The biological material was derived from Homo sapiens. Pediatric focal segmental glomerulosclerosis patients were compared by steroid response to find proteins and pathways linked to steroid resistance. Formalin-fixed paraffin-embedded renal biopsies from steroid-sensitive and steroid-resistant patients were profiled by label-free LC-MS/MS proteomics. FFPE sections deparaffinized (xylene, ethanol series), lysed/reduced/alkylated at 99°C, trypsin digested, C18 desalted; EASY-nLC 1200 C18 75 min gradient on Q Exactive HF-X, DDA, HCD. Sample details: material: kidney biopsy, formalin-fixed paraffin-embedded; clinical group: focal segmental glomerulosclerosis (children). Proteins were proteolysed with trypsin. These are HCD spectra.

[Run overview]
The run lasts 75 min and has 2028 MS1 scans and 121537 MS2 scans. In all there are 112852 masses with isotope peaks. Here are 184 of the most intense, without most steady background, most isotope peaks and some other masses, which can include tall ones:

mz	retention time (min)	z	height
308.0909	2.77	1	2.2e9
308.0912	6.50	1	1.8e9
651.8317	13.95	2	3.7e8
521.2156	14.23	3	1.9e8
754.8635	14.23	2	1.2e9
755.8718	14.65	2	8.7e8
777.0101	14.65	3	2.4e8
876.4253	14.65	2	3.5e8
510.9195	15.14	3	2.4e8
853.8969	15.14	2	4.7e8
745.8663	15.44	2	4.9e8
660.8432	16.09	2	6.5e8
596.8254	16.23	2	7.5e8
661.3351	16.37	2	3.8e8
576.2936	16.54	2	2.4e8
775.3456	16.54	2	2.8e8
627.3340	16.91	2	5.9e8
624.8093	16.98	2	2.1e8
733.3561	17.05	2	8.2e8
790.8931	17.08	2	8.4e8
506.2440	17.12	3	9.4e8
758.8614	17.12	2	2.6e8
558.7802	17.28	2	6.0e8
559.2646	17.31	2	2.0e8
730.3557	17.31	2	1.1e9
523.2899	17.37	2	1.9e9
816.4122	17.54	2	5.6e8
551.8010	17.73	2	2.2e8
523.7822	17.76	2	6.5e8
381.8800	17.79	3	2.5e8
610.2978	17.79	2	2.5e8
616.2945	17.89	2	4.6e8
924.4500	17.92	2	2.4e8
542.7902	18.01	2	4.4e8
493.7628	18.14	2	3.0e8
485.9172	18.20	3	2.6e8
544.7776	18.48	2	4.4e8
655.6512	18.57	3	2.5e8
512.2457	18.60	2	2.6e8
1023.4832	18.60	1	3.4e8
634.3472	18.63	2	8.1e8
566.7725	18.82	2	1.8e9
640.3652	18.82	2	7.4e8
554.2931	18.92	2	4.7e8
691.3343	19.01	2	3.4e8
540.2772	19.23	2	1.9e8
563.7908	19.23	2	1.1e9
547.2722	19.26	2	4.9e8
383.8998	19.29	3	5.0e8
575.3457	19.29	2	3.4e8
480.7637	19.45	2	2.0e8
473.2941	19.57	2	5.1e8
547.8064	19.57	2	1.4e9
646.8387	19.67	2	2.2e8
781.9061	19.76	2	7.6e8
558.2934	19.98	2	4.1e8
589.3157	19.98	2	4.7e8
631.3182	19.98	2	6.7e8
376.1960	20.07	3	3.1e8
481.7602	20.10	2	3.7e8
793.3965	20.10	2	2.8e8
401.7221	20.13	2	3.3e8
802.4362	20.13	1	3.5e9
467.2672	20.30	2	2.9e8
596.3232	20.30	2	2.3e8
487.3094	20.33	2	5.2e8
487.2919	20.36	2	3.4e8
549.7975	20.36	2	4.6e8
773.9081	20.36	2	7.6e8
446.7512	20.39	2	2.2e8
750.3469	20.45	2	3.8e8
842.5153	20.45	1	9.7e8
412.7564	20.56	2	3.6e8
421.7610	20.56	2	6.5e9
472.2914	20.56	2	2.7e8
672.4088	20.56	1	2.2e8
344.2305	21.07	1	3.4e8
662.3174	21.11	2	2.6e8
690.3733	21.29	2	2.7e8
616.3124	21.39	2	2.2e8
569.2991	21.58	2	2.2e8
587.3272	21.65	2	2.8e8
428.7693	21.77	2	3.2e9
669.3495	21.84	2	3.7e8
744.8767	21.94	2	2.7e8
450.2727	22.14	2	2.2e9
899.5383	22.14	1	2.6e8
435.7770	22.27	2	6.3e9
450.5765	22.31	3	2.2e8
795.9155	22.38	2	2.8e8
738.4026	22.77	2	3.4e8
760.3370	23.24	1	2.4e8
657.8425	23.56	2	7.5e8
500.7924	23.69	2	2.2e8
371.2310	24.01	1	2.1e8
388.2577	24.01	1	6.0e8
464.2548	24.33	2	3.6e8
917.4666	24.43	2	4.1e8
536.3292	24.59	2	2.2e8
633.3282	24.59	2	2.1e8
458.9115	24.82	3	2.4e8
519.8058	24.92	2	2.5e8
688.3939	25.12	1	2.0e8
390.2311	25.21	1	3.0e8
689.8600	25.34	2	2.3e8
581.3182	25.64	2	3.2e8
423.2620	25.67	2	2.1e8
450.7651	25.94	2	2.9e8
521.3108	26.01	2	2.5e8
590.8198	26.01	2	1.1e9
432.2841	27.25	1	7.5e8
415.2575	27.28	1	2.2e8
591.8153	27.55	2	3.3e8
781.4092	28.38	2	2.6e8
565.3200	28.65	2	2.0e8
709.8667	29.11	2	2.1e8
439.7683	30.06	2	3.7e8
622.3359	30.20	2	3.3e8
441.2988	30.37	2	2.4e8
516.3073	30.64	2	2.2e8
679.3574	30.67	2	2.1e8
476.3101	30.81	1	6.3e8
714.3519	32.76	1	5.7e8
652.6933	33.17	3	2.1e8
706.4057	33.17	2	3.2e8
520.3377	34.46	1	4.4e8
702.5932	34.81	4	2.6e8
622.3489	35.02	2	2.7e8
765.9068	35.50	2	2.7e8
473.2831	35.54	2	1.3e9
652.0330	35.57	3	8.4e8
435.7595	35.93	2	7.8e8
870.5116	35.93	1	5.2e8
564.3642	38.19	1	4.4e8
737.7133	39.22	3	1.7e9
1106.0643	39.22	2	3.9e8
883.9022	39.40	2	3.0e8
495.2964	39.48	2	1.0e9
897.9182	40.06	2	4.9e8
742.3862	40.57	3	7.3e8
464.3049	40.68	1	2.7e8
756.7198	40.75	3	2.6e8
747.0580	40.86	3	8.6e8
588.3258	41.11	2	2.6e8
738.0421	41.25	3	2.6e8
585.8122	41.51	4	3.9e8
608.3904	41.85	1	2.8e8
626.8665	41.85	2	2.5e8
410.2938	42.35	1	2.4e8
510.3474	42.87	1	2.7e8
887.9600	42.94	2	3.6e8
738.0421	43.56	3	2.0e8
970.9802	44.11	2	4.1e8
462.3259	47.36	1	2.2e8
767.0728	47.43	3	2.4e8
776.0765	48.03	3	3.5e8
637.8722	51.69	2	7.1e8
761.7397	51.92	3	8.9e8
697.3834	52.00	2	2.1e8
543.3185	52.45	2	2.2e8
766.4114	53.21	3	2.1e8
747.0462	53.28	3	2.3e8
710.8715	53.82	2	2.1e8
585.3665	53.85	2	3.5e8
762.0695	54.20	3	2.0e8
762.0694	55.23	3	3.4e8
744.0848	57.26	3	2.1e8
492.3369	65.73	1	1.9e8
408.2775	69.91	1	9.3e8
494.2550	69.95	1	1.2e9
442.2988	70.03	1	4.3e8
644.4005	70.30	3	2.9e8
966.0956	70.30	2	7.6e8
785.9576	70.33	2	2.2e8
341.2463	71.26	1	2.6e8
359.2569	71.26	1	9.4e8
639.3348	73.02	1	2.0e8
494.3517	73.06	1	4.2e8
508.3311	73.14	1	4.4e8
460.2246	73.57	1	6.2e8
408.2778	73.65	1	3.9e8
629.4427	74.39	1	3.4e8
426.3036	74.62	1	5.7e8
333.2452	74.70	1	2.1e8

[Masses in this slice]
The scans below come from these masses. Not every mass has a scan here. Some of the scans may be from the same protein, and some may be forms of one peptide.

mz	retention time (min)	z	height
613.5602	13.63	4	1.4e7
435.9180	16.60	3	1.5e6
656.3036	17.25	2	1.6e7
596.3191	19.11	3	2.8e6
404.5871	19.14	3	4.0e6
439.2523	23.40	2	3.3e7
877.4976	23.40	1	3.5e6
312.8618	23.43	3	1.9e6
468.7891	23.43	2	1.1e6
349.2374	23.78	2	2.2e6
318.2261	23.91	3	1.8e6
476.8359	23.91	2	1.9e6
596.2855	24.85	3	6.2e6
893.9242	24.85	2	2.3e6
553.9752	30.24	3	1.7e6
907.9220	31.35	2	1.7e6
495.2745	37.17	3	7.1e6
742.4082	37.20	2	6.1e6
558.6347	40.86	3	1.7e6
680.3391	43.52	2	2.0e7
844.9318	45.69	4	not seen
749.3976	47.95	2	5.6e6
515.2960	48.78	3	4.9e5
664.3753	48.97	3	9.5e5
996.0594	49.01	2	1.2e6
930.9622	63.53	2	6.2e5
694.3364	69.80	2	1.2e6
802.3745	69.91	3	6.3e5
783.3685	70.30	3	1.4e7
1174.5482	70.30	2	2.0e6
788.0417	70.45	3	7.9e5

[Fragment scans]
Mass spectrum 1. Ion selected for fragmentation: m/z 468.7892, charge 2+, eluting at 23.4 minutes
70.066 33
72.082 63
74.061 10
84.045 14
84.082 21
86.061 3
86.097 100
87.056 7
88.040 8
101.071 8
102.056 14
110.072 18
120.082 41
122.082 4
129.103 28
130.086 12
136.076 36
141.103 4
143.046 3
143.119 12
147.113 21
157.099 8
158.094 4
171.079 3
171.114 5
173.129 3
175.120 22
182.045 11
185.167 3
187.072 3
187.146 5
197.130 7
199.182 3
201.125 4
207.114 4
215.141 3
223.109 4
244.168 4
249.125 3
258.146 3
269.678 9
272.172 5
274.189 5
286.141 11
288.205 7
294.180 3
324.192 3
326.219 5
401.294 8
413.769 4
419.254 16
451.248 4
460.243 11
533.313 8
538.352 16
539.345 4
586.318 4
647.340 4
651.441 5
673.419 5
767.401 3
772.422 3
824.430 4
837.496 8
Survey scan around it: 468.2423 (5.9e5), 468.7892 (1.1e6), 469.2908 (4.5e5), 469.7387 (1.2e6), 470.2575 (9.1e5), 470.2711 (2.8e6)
Assignments:
175.120: y1
288.205: y2
401.294: y3
538.352: y4
269.678: y4++
651.441: y5
326.219: y5++
837.496: y7
419.254: y7++
157.099: b2
286.141: b3
158.094: y1-NH3
129.103: a2
258.146: a3
187.072: internal GE
72.082: Imm-V
84.045: Imm-E-H2O
86.097: Imm-L/I
102.056: Imm-E
110.072: Imm-H
Proposed sequence: VGEIHLLR
Est. probability: 99%
From: Signal transducer and activator of transcription 6 (STAT6, P42226)

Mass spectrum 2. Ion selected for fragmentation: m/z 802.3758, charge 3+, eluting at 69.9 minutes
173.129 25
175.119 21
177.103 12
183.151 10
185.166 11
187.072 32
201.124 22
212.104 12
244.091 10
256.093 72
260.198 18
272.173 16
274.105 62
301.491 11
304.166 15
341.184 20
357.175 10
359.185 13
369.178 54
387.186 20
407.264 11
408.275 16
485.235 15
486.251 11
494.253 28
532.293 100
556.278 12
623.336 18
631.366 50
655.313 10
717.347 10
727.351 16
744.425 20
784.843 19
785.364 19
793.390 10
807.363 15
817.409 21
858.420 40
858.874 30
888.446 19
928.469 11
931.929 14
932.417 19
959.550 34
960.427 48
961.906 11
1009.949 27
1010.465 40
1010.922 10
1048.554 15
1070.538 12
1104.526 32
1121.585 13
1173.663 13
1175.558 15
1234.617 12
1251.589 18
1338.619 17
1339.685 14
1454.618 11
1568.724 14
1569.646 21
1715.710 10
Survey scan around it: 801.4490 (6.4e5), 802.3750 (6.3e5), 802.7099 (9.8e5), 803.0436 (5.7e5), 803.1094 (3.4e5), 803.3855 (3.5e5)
Assignments:
260.198: y2
407.264: y3
623.336: y5
817.409: y6
888.446: y7
1104.526: y9
1251.589: y10
1338.619: y11
784.843: y13++
931.929: y15++
960.427: y16++
1009.949: y17++
187.072: b2
274.105: b3
387.186: b4
486.251: b5
256.093: b3-H2O
369.178: b4-H2O
304.166: internal VGF
Proposed sequence: DASIVGFFDDSFSEAH(+57.02)SEFLK
Est. probability: 90%
From: Protein disulfide-isomerase A3 (PDIA3, P30101)

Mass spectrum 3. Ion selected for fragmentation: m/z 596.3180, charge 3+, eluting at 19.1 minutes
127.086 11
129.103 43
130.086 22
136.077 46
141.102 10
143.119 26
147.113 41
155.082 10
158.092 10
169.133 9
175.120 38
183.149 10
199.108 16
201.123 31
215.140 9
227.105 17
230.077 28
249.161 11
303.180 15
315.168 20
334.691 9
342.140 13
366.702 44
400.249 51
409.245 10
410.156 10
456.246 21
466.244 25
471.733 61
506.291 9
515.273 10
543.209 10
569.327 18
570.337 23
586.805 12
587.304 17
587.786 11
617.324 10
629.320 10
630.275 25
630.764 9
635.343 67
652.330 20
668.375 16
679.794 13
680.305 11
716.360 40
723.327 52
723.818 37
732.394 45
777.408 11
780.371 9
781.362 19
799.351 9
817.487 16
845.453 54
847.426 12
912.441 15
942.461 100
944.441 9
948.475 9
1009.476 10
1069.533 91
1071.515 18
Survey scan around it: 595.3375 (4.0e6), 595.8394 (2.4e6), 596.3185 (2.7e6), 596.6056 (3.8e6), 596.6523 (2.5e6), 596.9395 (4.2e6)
Assignments:
147.113: y1
629.320: y6
315.168: y6++
716.360: y7
942.461: y9
471.733: y9++
635.343: b5
732.394: b6
366.702: b6++
129.103: y1-H2O
130.086: y1-NH3
617.324: b5-H2O
249.161: a2
456.246: internal K(+14.02)SEP
543.209: internal PESND
136.077: Imm-Y
Proposed sequence: YLK(+14.02)SEPIPESNDGPVK
Est. probability: 70%
Next best: YLKSE(+14.02)PIPESNDGPVK (confidence 15%)
The fragments leave the site open.
From: Protein disulfide-isomerase A3 (PDIA3, P30101)

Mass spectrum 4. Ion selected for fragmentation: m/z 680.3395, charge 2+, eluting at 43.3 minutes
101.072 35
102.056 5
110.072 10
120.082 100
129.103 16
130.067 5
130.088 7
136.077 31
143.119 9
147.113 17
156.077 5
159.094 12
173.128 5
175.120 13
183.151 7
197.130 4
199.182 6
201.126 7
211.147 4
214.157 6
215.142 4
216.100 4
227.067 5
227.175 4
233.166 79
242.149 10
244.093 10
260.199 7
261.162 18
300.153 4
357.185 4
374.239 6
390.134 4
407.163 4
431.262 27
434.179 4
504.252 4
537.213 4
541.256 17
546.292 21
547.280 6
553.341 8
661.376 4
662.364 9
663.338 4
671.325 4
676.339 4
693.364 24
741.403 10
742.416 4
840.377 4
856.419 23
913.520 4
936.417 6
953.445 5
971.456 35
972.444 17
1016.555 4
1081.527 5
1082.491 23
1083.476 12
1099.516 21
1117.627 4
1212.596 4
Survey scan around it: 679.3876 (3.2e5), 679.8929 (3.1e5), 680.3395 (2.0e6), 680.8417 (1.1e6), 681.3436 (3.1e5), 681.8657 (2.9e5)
Assignments:
147.113: y1
260.199: y2
374.239: y3
431.262: y4
546.292: y5
693.364: y6
856.419: y7
971.456: y8
1099.516: y9
1212.596: y10
261.162: b2
504.252: b4
129.103: y1-H2O
130.088: y1-NH3
676.339: y6-NH3
953.445: y8-H2O
1082.491: y9-NH3
541.256: y9-H2O++
233.166: a2
671.325: precursor-H2O++
216.100: internal QD-CO
244.093: internal QD
407.163: internal QDY
101.072: Imm-Q
120.082: Imm-F
136.077: Imm-Y
Proposed sequence: FLQDYFDGNLK
Est. probability: 99%
From: Protein disulfide-isomerase A3 (PDIA3, P30101)

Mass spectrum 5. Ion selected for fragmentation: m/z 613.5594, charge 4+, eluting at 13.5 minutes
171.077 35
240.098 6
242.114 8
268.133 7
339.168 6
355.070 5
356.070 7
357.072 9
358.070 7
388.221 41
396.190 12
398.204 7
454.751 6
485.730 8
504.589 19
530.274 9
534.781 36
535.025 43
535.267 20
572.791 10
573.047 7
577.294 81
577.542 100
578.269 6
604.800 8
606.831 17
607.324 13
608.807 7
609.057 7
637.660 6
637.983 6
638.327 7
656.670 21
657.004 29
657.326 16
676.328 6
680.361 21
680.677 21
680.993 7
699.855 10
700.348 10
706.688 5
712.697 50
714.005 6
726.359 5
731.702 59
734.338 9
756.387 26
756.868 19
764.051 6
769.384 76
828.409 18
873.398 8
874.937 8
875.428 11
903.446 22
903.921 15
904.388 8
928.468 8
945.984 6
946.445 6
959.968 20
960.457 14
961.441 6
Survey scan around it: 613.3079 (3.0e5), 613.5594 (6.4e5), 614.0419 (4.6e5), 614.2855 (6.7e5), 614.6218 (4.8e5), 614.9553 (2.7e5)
Assignments: none
Proposed sequence: no confident match

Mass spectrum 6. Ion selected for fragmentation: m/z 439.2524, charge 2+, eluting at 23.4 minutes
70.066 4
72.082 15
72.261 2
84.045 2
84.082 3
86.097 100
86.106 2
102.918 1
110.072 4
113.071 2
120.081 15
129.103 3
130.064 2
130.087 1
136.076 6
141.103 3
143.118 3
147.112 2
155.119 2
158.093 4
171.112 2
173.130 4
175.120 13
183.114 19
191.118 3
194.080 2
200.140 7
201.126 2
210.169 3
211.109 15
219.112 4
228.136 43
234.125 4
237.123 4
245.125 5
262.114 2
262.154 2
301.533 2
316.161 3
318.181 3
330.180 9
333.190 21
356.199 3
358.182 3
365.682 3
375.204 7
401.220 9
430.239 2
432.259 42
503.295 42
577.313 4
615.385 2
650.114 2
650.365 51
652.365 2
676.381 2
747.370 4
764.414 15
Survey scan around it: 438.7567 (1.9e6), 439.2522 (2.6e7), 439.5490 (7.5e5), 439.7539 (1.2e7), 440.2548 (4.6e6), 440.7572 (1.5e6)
Assignments:
175.120: y1
262.154: y2
333.190: y3
432.259: y4
503.295: y5
650.365: y6
764.414: y7
228.136: b2
375.204: b3
158.093: y1-NH3
245.125: y2-NH3
316.161: y3-NH3
211.109: b2-NH3
358.182: b3-NH3
200.140: a2
143.118: internal AV-CO
171.112: internal AV
191.118: internal FA-CO
219.112: internal FA
318.181: internal FAV
72.082: Imm-V
86.097: Imm-L/I
120.081: Imm-F
Proposed sequence: LNFAVASR
Est. probability: 99%
From: Protein disulfide-isomerase A3 (PDIA3, P30101)

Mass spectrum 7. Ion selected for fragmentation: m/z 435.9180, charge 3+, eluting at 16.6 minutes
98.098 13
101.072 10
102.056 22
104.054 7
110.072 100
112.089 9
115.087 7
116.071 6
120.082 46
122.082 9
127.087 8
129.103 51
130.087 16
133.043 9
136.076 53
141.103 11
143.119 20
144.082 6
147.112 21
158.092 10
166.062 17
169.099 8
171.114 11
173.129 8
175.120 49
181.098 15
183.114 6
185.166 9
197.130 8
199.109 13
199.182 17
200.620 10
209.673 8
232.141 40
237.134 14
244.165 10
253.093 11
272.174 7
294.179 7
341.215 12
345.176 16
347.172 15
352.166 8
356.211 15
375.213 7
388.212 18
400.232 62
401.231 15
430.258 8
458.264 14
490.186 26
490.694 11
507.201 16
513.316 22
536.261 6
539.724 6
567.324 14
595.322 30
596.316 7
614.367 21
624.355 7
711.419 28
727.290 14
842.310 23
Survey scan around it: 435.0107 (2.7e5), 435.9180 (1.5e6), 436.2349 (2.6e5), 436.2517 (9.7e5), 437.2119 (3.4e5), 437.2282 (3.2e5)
Assignments:
175.120: y1
232.141: y2
400.232: y4
200.620: y4++
513.316: y5
614.367: y6
711.419: y7
356.211: y7++
345.176: b3
458.264: b4
595.322: b5
158.092: y1-NH3
199.109: b2-NH3
388.212: b7-H2O++
567.324: a5
110.072: Imm-H
Proposed sequence: KSD(+14.02)LHPTLPAGR
Est. probability: 50%
Next best: K(+14.02)SDLHPTLPAGR (confidence 35%)
The fragments leave the site open.
From: Cell cycle control protein 50A (TMEM30A, Q9NV96)

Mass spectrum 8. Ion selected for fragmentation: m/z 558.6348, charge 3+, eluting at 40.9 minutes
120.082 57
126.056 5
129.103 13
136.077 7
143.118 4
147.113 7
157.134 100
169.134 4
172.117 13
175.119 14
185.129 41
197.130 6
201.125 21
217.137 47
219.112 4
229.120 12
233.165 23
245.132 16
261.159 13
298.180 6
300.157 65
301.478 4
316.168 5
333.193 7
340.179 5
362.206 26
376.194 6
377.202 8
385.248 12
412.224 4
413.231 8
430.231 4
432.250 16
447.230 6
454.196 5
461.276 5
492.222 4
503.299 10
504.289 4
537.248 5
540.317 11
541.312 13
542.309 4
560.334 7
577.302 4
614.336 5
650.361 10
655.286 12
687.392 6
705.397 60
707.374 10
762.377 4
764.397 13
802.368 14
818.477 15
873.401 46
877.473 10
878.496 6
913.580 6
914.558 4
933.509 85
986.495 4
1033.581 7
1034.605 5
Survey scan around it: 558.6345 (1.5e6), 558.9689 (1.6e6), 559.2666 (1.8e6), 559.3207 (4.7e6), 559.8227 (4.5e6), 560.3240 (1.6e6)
Against scan 6, the neutral mass is about 796.39 Da heavier. Recurring here: that scan's y1, y3, y4, y5, y6 and y7.
Assignments:
175.119: y1
333.193: y3
432.250: y4
503.299: y5
650.361: y6
764.397: y7
877.473: y8
1033.581: y9
614.336: y11++
707.374: y13++
261.159: b2
447.230: b4
316.168: y3-NH3
577.302: b10-H2O++
233.165: a2
300.157: internal LDA
120.082: Imm-F
Proposed sequence: FLDAGHK(+27.99)LNFAVASR
Est. probability: 90%
From: Protein disulfide-isomerase A3 (PDIA3, P30101)

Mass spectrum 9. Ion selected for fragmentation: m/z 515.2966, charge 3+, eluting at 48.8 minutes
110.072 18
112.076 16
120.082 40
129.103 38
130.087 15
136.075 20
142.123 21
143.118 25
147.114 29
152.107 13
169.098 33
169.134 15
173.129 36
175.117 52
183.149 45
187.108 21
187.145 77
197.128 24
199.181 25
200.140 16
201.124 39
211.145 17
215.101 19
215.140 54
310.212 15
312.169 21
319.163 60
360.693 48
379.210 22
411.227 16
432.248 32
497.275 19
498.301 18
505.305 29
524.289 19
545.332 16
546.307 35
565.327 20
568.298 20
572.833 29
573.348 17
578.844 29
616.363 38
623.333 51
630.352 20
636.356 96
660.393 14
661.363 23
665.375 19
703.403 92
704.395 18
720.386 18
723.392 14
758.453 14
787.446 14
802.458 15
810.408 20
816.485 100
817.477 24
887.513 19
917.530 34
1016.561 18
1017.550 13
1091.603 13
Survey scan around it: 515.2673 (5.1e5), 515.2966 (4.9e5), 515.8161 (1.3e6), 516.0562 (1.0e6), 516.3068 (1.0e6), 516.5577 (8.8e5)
Assignments:
147.114: y1
660.393: y5
887.513: y7
1016.561: y8
565.327: y9++
665.375: y11++
215.101: b2
129.103: y1-H2O
130.087: y1-NH3
187.108: a2
Proposed sequence: VDSLLENLEK(+14.02)IEK
Est. probability: 25%
Next best: VDSLLENLE(+14.02)KIEK (confidence 5%); VDSLLENLEKIE(+14.02)K (confidence 5%)
The fragments leave the site open.
From: Heterogeneous nuclear ribonucleoproteins C1/C2 (HNRNPC, P07910) (or a close relative), if the peptide is right

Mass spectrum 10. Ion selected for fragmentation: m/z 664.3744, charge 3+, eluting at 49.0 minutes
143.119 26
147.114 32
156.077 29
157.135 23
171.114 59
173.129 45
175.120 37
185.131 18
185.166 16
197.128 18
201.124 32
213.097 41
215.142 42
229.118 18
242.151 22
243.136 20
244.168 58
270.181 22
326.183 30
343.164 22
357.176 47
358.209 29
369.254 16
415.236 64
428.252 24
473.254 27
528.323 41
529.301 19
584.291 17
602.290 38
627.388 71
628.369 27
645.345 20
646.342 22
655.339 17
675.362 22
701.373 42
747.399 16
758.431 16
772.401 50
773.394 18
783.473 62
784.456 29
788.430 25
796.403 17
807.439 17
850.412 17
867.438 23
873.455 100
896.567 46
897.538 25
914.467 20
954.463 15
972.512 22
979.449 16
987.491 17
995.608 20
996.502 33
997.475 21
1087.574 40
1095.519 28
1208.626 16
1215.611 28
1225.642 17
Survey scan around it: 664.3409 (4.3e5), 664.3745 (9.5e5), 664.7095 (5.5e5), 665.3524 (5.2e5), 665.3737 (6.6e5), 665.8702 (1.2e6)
Assignments:
147.114: y1
244.168: y2
358.209: y3
415.236: y4
528.323: y5
627.388: y6
783.473: y7
896.567: y8
995.608: y9
185.131: b2
242.151: b3
796.403: b8
867.438: b9
996.502: b10
1208.626: b12
850.412: b9-NH3
979.449: b10-NH3
914.467: b18-NH3++
157.135: a2
270.181: internal VLG
369.254: internal VLK(+27.99)
Proposed sequence: ALGQNPTNAEVLK(+27.99)VLGNPK
Est. probability: 90%
From: Myosin light polypeptide 6 (MYL6, P60660) (or a close relative)

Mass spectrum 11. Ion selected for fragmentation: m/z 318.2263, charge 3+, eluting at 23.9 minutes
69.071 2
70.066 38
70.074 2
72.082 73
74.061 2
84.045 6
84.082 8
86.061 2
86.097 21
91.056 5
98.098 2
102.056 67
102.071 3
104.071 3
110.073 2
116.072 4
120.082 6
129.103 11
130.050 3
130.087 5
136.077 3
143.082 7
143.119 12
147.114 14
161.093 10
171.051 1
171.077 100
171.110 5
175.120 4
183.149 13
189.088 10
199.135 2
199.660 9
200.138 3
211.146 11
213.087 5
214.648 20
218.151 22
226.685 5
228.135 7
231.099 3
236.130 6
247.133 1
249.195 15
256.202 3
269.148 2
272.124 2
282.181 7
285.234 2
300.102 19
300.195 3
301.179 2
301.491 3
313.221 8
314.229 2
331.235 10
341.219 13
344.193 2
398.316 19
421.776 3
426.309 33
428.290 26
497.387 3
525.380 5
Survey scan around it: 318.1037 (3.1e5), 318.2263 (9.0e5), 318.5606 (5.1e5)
Assignments:
147.114: y1
74.061: y1++
218.151: y2
331.235: y3
428.290: y4
214.648: y4++
256.202: b2
313.221: b3
426.309: b4
525.380: b5
129.103: y1-H2O
130.087: y1-NH3
200.138: y2-H2O
285.234: a3
398.316: a4
497.387: a5
282.181: internal PLA
70.066: Imm-P
72.082: Imm-V
84.082: Imm-K-NH3
86.097: Imm-L/I
Proposed sequence: LK(+14.02)GIVPLAK
Est. probability: 85%
From: Protein disulfide-isomerase A3 (PDIA3, P30101)

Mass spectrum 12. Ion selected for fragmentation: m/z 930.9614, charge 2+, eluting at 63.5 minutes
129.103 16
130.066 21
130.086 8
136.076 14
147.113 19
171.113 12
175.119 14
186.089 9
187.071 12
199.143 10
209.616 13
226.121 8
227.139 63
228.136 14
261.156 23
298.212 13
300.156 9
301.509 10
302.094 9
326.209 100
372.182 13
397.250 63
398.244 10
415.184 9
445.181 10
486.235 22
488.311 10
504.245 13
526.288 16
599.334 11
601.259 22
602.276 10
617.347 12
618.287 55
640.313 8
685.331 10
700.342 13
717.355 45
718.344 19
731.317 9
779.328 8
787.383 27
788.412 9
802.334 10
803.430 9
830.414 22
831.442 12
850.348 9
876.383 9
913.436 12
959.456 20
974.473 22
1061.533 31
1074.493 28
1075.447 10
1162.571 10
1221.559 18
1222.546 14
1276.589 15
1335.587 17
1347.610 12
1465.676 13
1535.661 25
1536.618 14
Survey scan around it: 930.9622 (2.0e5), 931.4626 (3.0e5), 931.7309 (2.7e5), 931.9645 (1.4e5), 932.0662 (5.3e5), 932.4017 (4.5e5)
Assignments:
147.113: y1
261.156: y2
504.245: y4
618.287: y5
717.355: y6
1074.493: y9
1221.559: y10
227.139: b2
326.209: b3
397.250: b4
526.288: b5
129.103: y1-H2O
130.086: y1-NH3
372.182: y3-H2O
486.235: y4-H2O
601.259: y5-NH3
602.276: y10-H2O++
199.143: a2
298.212: a3
171.113: internal VA
300.156: internal VAE
Proposed sequence: (+27.99)-VVVAENFDEIVNNENK
Est. probability: 90%
From: Protein disulfide-isomerase A3 (PDIA3, P30101)

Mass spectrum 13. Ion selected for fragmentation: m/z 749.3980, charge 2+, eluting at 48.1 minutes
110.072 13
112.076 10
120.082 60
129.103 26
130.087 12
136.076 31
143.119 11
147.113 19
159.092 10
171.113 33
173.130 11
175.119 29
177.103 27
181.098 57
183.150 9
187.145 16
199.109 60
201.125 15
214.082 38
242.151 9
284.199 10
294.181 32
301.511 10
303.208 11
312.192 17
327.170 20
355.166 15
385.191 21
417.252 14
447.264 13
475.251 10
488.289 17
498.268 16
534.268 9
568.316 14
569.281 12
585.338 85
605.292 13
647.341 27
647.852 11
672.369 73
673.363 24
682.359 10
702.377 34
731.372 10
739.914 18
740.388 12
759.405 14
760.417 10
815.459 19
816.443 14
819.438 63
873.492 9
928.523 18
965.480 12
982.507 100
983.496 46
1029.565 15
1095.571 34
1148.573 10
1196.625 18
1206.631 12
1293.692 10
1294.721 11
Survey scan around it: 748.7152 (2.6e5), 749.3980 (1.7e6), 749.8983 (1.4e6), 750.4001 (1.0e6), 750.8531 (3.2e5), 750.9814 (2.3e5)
Assignments:
147.113: y1
303.208: y2
417.252: y3
488.289: y4
585.338: y5
672.369: y6
819.438: y7
982.507: y8
1095.571: y9
1196.625: y10
1293.692: y11
647.341: y11++
129.103: y1-H2O
130.087: y1-NH3
568.316: y5-NH3
965.480: y8-NH3
385.191: b4-H2O
498.268: b5-H2O
177.103: a2
740.388: precursor-H2O++
171.113: internal PT-CO
181.098: internal PT-H2O
199.109: internal PT
294.181: internal PTI-H2O
312.192: internal PTI
120.082: Imm-F
136.076: Imm-Y
Proposed sequence: GFPTIYFSPANK(+27.99)K
Est. probability: 90%
From: Protein disulfide-isomerase A3 (PDIA3, P30101)

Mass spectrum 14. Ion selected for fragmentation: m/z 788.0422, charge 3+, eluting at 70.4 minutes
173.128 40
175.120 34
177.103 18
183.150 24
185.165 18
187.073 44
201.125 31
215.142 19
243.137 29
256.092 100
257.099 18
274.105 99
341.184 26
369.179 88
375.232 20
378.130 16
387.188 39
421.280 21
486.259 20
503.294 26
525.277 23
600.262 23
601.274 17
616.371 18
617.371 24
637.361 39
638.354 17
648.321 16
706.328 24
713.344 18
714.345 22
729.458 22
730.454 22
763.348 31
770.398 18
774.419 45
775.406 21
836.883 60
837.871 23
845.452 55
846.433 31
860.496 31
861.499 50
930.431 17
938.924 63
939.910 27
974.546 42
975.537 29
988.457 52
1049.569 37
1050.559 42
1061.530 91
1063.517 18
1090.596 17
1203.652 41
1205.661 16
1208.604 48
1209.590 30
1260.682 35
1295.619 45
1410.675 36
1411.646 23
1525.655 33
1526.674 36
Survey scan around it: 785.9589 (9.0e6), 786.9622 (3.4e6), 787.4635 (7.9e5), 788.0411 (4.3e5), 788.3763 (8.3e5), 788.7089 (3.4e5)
Relative to scan 2, this peptide measures about 43.00 Da lighter. Recurring here: that scan's b2, b3, b4 and b5. Shifted by that mass: scan 2's y6 to 774.419, y7 to 845.452, y9 to 1061.530, y10 to 1208.604, y11 to 1295.619.
Assignments:
421.280: y3
637.361: y5
774.419: y6
845.452: y7
1061.530: y9
1208.604: y10
1295.619: y11
648.321: y11++
1410.675: y12
763.348: y13++
836.883: y14++
938.924: y16++
988.457: y17++
187.073: b2
274.105: b3
387.188: b4
486.259: b5
930.431: y16-NH3++
256.092: b3-H2O
369.179: b4-H2O
525.277: b6-H2O
173.128: internal SI-CO
201.125: internal SI
378.130: internal FDD
Proposed sequence: DASIVGFFDDSFSEAHSEFLK(+14.02)
Est. probability: 70%
Next best: DASIVGFFDDSFSEAHSE(+14.02)FLK (confidence 15%)
The fragments leave the site open.
From: Protein disulfide-isomerase A3 (PDIA3, P30101), if the peptide is right

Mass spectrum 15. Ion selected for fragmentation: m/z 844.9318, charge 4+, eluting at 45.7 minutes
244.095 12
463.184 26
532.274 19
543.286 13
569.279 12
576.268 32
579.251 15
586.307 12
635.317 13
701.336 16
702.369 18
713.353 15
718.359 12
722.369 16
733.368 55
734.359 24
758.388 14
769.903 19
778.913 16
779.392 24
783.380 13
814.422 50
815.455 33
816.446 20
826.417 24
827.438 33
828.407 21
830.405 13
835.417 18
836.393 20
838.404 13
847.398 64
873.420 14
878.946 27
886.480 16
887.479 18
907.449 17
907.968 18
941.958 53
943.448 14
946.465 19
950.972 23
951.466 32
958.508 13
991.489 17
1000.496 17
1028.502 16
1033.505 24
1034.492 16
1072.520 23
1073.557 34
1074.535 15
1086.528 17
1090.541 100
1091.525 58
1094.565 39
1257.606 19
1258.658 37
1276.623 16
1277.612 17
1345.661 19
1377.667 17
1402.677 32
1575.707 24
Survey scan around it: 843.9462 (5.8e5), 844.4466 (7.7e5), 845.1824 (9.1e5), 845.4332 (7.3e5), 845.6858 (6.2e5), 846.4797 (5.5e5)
Assignments:
733.368: y6
847.398: y7
946.465: y8
1033.505: y9
1090.541: y10
1276.623: y12
1377.667: y13
722.369: b14++
778.913: b15++
814.422: b16++
543.286: b16+++
878.946: b17++
586.307: b17+++
907.449: b18++
950.972: b19++
1000.496: b20++
1094.565: b22++
1072.520: y10-H2O
713.353: b14-H2O++
769.903: b15-H2O++
941.958: b19-H2O++
991.489: b20-H2O++
951.466: b19++ M+1
Proposed sequence: LK(+14.02)TEQGGAHFSVSSLAEGSVTSVGSVNPAENFR
Est. probability: 25%
Next best: LKTE(+14.02)QGGAHFSVSSLAEGSVTSVGSVNPAENFR (confidence 5%)
The fragments leave the site open.
From: X-ray repair cross-complementing protein 5 (XRCC5, P13010), if the peptide is right

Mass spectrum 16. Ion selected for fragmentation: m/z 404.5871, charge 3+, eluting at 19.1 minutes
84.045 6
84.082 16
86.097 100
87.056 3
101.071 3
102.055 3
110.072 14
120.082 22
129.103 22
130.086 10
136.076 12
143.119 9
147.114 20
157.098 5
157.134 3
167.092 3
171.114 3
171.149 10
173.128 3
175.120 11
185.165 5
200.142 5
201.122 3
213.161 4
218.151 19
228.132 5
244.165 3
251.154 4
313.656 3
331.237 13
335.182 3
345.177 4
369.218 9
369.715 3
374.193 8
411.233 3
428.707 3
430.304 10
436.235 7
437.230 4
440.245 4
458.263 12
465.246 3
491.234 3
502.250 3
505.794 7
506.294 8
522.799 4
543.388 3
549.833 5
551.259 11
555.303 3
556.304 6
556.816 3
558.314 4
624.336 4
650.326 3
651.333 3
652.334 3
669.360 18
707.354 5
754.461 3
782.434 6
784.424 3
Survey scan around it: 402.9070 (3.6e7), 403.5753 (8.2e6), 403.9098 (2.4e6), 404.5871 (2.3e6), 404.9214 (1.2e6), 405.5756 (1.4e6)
Assignments:
147.114: y1
218.151: y2
331.237: y3
430.304: y4
543.388: y5
549.833: y10++
201.122: b2
458.263: b4
669.360: b6
335.182: b6++
782.434: b7
129.103: y1-H2O
130.086: y1-NH3
200.142: y2-H2O
652.334: b6-NH3
173.128: a2
185.165: internal IV-CO
213.161: internal IV
345.177: internal SK(+14.02)D
84.082: Imm-K-NH3
86.097: Imm-L/I
87.056: Imm-N
Proposed sequence: LSK(+14.02)DPNIVIAK
Est. probability: 70%
Next best: LSKD(+14.02)PNIVIAK (confidence 15%)
The fragments leave the site open.
From: Protein disulfide-isomerase A3 (PDIA3, P30101)

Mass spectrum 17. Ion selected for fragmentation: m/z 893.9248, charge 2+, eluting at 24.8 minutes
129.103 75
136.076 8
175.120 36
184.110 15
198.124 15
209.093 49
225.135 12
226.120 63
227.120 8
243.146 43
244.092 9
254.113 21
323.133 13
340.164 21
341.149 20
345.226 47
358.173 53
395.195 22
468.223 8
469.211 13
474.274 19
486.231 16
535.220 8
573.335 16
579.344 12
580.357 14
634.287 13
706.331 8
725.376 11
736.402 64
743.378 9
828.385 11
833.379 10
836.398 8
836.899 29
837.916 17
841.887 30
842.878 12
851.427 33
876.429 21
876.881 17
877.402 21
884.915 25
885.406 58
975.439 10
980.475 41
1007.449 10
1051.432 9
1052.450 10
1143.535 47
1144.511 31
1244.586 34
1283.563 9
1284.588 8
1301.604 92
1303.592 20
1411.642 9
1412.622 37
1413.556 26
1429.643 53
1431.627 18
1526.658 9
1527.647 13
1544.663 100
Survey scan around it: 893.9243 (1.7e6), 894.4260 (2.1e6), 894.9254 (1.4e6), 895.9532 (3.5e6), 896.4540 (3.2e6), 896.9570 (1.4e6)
Assignments:
175.120: y1
345.226: y3
474.274: y4
573.335: y5
736.402: y6
851.427: y7
980.475: y8
1143.535: y9
1244.586: y10
1301.604: y11
836.899: y14++
243.146: b2
358.173: b3
486.231: b4
1051.432: b9
1284.588: y11-NH3
1411.642: y12-H2O
1412.622: y12-NH3
706.331: y12-H2O++
1527.647: y13-NH3
828.385: y14-NH3++
225.135: b2-H2O
226.120: b2-NH3
340.164: b3-H2O
341.149: b3-NH3
468.223: b4-H2O
469.211: b4-NH3
884.915: precursor-H2O++
885.406: precursor-NH3++
244.092: internal DQ
136.076: Imm-Y
227.120: b2-NH3 M+1
Proposed sequence: NKDQGTYEDYVEGLR
Est. probability: 99%
From: Myosin light polypeptide 6 (MYL6, P60660)

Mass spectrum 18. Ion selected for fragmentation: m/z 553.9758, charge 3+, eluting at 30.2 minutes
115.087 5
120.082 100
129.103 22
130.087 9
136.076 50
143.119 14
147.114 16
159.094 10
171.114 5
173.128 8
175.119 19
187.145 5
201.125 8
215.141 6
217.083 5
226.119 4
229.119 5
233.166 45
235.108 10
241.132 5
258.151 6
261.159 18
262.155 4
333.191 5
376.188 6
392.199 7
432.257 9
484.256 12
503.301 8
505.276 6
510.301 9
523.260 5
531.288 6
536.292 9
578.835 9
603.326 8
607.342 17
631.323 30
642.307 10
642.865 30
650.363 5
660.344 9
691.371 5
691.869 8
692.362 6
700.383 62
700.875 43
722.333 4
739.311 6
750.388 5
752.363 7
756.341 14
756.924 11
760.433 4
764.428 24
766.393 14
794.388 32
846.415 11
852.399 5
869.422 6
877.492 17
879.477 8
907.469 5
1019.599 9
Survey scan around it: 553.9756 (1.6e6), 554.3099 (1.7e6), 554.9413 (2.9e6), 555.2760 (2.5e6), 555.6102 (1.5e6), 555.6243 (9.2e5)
Against scan 8, the neutral mass is about 13.98 Da lighter. Recurring here: that scan's b2, y1, y3, y4, y5, y6 and y8. Moved by the same mass, divided by the ion's charge: scan 8's y9 to 1019.599, y11++ to 607.342, y13++ to 700.383.
Assignments:
175.119: y1
262.155: y2
333.191: y3
432.257: y4
503.301: y5
650.363: y6
877.492: y8
1019.599: y9
510.301: y9++
578.835: y10++
607.342: y11++
642.865: y12++
700.383: y13++
756.924: y14++
261.159: b2
376.188: b3
691.869: y13-NH3++
766.393: b7-NH3
879.477: b8-NH3
691.371: b13-NH3++
233.166: a2
143.119: internal AV-CO
171.114: internal AV
201.125: internal LD-CO
229.119: internal LD
120.082: Imm-F
Proposed sequence: FLDAGHK(+14.02)LNFAVASR
Est. probability: 90%
From: Protein disulfide-isomerase A3 (PDIA3, P30101)

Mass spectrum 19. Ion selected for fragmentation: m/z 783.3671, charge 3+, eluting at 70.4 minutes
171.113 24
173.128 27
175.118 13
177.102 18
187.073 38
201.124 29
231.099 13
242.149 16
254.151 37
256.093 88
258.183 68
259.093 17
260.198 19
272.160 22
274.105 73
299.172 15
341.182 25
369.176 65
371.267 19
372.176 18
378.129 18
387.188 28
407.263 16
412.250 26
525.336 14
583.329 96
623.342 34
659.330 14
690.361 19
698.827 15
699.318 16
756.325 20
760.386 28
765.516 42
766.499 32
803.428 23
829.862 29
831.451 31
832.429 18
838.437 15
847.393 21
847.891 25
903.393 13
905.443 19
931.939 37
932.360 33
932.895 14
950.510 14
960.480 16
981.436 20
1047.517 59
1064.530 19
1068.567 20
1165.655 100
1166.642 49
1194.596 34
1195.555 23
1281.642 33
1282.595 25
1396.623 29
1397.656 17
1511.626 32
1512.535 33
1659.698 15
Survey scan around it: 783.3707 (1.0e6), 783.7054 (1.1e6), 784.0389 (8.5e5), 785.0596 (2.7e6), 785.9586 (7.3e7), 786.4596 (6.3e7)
Against scan 2, this peptide measures about 57.03 Da lighter. Recurring here: that scan's b2, b3, b4, y2, y3 and y5. Moved by the same mass, divided by the ion's charge: that scan's y6 to 760.386, y9 to 1047.517, y13++ to 756.325, y17++ to 981.436.
Assignments:
260.198: y2
407.263: y3
623.342: y5
760.386: y6
831.451: y7
960.480: y8
1047.517: y9
1194.596: y10
1396.623: y12
698.827: y12++
756.325: y13++
829.862: y14++
903.393: y15++
981.436: y17++
187.073: b2
274.105: b3
387.188: b4
256.093: b3-H2O
369.176: b4-H2O
254.151: internal ASI-H2O
272.160: internal ASI
378.129: internal FDD
Proposed sequence: DASIVGFFDDSFSEAHSEFLK
Est. probability: 99%
From: Protein disulfide-isomerase A3 (PDIA3, P30101)

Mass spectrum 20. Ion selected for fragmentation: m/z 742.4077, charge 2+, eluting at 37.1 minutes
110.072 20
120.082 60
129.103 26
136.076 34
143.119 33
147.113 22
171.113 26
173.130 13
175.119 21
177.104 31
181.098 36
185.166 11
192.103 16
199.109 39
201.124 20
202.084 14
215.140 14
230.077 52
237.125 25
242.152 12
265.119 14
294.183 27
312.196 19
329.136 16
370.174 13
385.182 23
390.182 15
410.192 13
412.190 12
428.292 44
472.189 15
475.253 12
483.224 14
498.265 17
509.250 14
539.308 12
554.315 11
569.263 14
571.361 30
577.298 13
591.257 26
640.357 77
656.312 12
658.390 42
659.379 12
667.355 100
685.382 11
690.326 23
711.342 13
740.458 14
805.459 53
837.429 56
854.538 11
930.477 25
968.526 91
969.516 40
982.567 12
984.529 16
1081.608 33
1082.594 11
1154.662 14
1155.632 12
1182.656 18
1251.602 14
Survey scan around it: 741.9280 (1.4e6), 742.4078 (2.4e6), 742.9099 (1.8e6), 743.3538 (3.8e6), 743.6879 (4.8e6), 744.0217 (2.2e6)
Against scan 13, this peptide measures about 13.98 Da lighter. The peaks in common include that scan's y1. Moved by the same mass: scan 13's y5 to 571.361, y6 to 658.390, y7 to 805.459, y8 to 968.526, y9 to 1081.608.
Assignments:
147.113: y1
571.361: y5
658.390: y6
805.459: y7
968.526: y8
1081.608: y9
1182.656: y10
640.357: y11++
129.103: y1-H2O
177.104: a2
370.174: internal SPAN
475.253: internal PTIY
120.082: Imm-F
136.076: Imm-Y
Proposed sequence: GFPTIYFSPANK(+14.02)K
Est. probability: 85%
From: Protein disulfide-isomerase A3 (PDIA3, P30101)

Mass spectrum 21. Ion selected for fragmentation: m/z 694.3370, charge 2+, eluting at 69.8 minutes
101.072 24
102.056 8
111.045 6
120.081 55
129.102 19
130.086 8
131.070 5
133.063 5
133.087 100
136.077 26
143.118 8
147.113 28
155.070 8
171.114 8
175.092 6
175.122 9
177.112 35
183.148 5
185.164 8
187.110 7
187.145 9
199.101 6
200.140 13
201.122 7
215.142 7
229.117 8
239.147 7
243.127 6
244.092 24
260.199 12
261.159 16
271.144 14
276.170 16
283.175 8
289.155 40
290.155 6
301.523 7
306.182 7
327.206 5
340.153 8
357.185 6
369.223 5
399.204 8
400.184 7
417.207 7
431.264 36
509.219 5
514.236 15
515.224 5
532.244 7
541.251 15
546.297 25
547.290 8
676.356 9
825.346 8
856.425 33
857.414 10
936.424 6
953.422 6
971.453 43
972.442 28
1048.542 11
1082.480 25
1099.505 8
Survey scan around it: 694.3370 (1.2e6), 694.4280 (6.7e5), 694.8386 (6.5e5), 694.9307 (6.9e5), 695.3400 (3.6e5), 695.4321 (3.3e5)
Compared with scan 4, this peptide measures about 27.99 Da heavier. The peaks in common include scan 4's y1, y2, y4, y5, y7, y8 and y9. Moved by the same mass: that scan's b2 to 289.155, b4 to 532.244.
Assignments:
147.113: y1
260.199: y2
431.264: y4
546.297: y5
856.425: y7
971.453: y8
1099.505: y9
289.155: b2
532.244: b4
129.102: y1-H2O
130.086: y1-NH3
1082.480: y9-NH3
541.251: y9-H2O++
271.144: b2-H2O
399.204: b3-H2O
400.184: b3-NH3
514.236: b4-H2O
515.224: b4-NH3
825.346: b6-NH3
261.159: a2
101.072: Imm-Q
120.081: Imm-F
136.077: Imm-Y
Proposed sequence: (+27.99)-FLQDYFDGNLK
Est. probability: 65%
From: Protein disulfide-isomerase A3 (PDIA3, P30101), if the peptide is right

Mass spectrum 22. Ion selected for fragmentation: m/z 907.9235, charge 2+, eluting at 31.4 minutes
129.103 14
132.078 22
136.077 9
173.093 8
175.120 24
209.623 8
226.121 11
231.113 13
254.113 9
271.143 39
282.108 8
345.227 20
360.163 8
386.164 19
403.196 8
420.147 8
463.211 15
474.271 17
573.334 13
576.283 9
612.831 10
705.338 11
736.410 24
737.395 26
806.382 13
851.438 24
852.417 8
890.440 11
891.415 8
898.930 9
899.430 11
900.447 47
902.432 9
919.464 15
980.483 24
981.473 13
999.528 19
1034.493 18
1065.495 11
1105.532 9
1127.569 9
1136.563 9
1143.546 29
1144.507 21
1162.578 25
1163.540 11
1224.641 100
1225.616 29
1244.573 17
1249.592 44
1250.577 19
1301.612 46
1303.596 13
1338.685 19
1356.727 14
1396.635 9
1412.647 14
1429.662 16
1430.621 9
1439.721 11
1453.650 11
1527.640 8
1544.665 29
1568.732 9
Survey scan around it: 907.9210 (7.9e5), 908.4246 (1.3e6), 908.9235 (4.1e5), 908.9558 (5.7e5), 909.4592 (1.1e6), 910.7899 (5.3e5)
Relative to scan 17, this peptide measures about 28.00 Da heavier. The peaks in common include scan 17's y4, y5, y6, y7, y8, y9, y10 and y11. Moved by the same mass: scan 17's b2 to 271.143, b3 to 386.164.
Assignments:
175.120: y1
345.227: y3
474.271: y4
573.334: y5
736.410: y6
851.438: y7
980.483: y8
1143.546: y9
1244.573: y10
1301.612: y11
1429.662: y12
1544.665: y13
271.143: b2
386.164: b3
1527.640: b13
1412.647: y12-NH3
254.113: b2-NH3
898.930: precursor-H2O++
136.077: Imm-Y
899.430: precursor-H2O++ M+1
Proposed sequence: NK(+27.99)DQGTYEDYVEGLR
Est. probability: 60%
Next best: (+27.99)-NKDQGTYEDYVEGLR (confidence 30%)
The fragments leave the site open.
From: Myosin light polypeptide 6 (MYL6, P60660)

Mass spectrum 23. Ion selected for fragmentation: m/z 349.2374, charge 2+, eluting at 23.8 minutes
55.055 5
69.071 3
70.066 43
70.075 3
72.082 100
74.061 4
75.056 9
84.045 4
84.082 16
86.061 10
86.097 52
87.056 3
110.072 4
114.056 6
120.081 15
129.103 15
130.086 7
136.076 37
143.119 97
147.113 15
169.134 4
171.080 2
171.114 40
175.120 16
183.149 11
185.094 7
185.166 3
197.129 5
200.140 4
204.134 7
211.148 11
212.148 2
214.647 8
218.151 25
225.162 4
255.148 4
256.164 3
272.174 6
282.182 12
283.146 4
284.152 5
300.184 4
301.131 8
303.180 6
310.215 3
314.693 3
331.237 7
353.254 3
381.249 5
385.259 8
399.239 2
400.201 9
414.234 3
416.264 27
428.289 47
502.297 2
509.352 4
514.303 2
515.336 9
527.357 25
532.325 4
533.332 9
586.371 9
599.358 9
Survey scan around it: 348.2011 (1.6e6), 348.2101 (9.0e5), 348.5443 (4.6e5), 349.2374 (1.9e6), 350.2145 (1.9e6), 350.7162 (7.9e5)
Compared with scan 11, the neutral mass is about 255.20 Da lighter. The peaks in common include that scan's y1, y2, y3, y4 and y4++. Shifted by that mass: scan 11's b4 to 171.114 (b2 here).
Assignments:
147.113: y1
218.151: y2
331.237: y3
428.289: y4
214.647: y4++
527.357: y5
171.114: b2
129.103: y1-H2O
130.086: y1-NH3
200.140: y2-H2O
143.119: a2
169.134: internal VP-CO
197.129: internal VP
282.182: internal PLA
310.215: internal IVP
381.249: internal VPLA
70.066: Imm-P
72.082: Imm-V
84.082: Imm-K-NH3
86.097: Imm-L/I
Proposed sequence: GIVPLAK
Est. probability: 95%
From: Protein disulfide-isomerase A3 (PDIA3, P30101) (or a close relative)

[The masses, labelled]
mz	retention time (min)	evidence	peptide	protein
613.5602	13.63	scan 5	not assigned	-
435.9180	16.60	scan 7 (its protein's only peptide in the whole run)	KSD(+14.02)LHPTLPAGR (site uncertain)	TMEM30A (rests on one peptide)
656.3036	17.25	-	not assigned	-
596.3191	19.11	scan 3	YLK(+14.02)SEPIPESNDGPVK (site uncertain)	PDIA3
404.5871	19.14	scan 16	LSK(+14.02)DPNIVIAK (site uncertain)	PDIA3
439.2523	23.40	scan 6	LNFAVASR	PDIA3
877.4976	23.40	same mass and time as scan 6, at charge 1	LNFAVASR	PDIA3
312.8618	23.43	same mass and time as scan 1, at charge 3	VGEIHLLR	STAT6
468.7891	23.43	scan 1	VGEIHLLR	STAT6
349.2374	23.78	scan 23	GIVPLAK	PDIA3 (or a close relative)
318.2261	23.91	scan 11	LK(+14.02)GIVPLAK	PDIA3
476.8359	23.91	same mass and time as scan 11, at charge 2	LK(+14.02)GIVPLAK	PDIA3
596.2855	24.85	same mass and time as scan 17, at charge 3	NKDQGTYEDYVEGLR	MYL6
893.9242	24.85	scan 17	NKDQGTYEDYVEGLR	MYL6
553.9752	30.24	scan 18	FLDAGHK(+14.02)LNFAVASR	PDIA3
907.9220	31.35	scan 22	NK(+27.99)DQGTYEDYVEGLR (site uncertain)	MYL6
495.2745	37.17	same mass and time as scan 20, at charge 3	GFPTIYFSPANK(+14.02)K	PDIA3
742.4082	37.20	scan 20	GFPTIYFSPANK(+14.02)K	PDIA3
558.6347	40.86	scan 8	FLDAGHK(+27.99)LNFAVASR	PDIA3
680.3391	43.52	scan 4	FLQDYFDGNLK	PDIA3
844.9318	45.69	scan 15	LK(+14.02)TEQGGAHFSVSSLAEGSVTSVGSVNPAENFR (only a guess)	XRCC5, if the peptide is right
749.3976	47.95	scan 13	GFPTIYFSPANK(+27.99)K	PDIA3
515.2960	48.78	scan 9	VDSLLENLEK(+14.02)IEK (only a guess)	HNRNPC (or a close relative), if the peptide is right
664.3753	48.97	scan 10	ALGQNPTNAEVLK(+27.99)VLGNPK	MYL6 (or a close relative)
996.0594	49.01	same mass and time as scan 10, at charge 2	ALGQNPTNAEVLK(+27.99)VLGNPK	MYL6 (or a close relative)
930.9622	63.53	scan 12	(+27.99)-VVVAENFDEIVNNENK	PDIA3
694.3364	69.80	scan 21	(+27.99)-FLQDYFDGNLK (uncertain)	PDIA3, if the peptide is right
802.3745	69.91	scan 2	DASIVGFFDDSFSEAH(+57.02)SEFLK	PDIA3
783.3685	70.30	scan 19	DASIVGFFDDSFSEAHSEFLK	PDIA3
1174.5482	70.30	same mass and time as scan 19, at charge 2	DASIVGFFDDSFSEAHSEFLK	PDIA3
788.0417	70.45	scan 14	DASIVGFFDDSFSEAHSEFLK(+14.02) (uncertain)	PDIA3, if the peptide is right

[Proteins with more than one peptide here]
- Scans 2, 3, 4, 6, 8, 11, 12, 13, 16, 18, 19, 20 and 23: 10 peptides of Protein disulfide-isomerase A3 (PDIA3, P30101). These scans cover residues 74-82, 153-173, 290-304, 352-362, 364-395, 423-433 and 449-461 of its 505 residues. 1 of the peptides could also come from a close relative. Scans 14 and 21 may belong here too.
- Scans 10, 17 and 22: 2 peptides of Myosin light polypeptide 6 (MYL6, P60660). These scans cover residues 38-56 and 80-94 of its 151 residues. 1 of the peptides could also come from a close relative.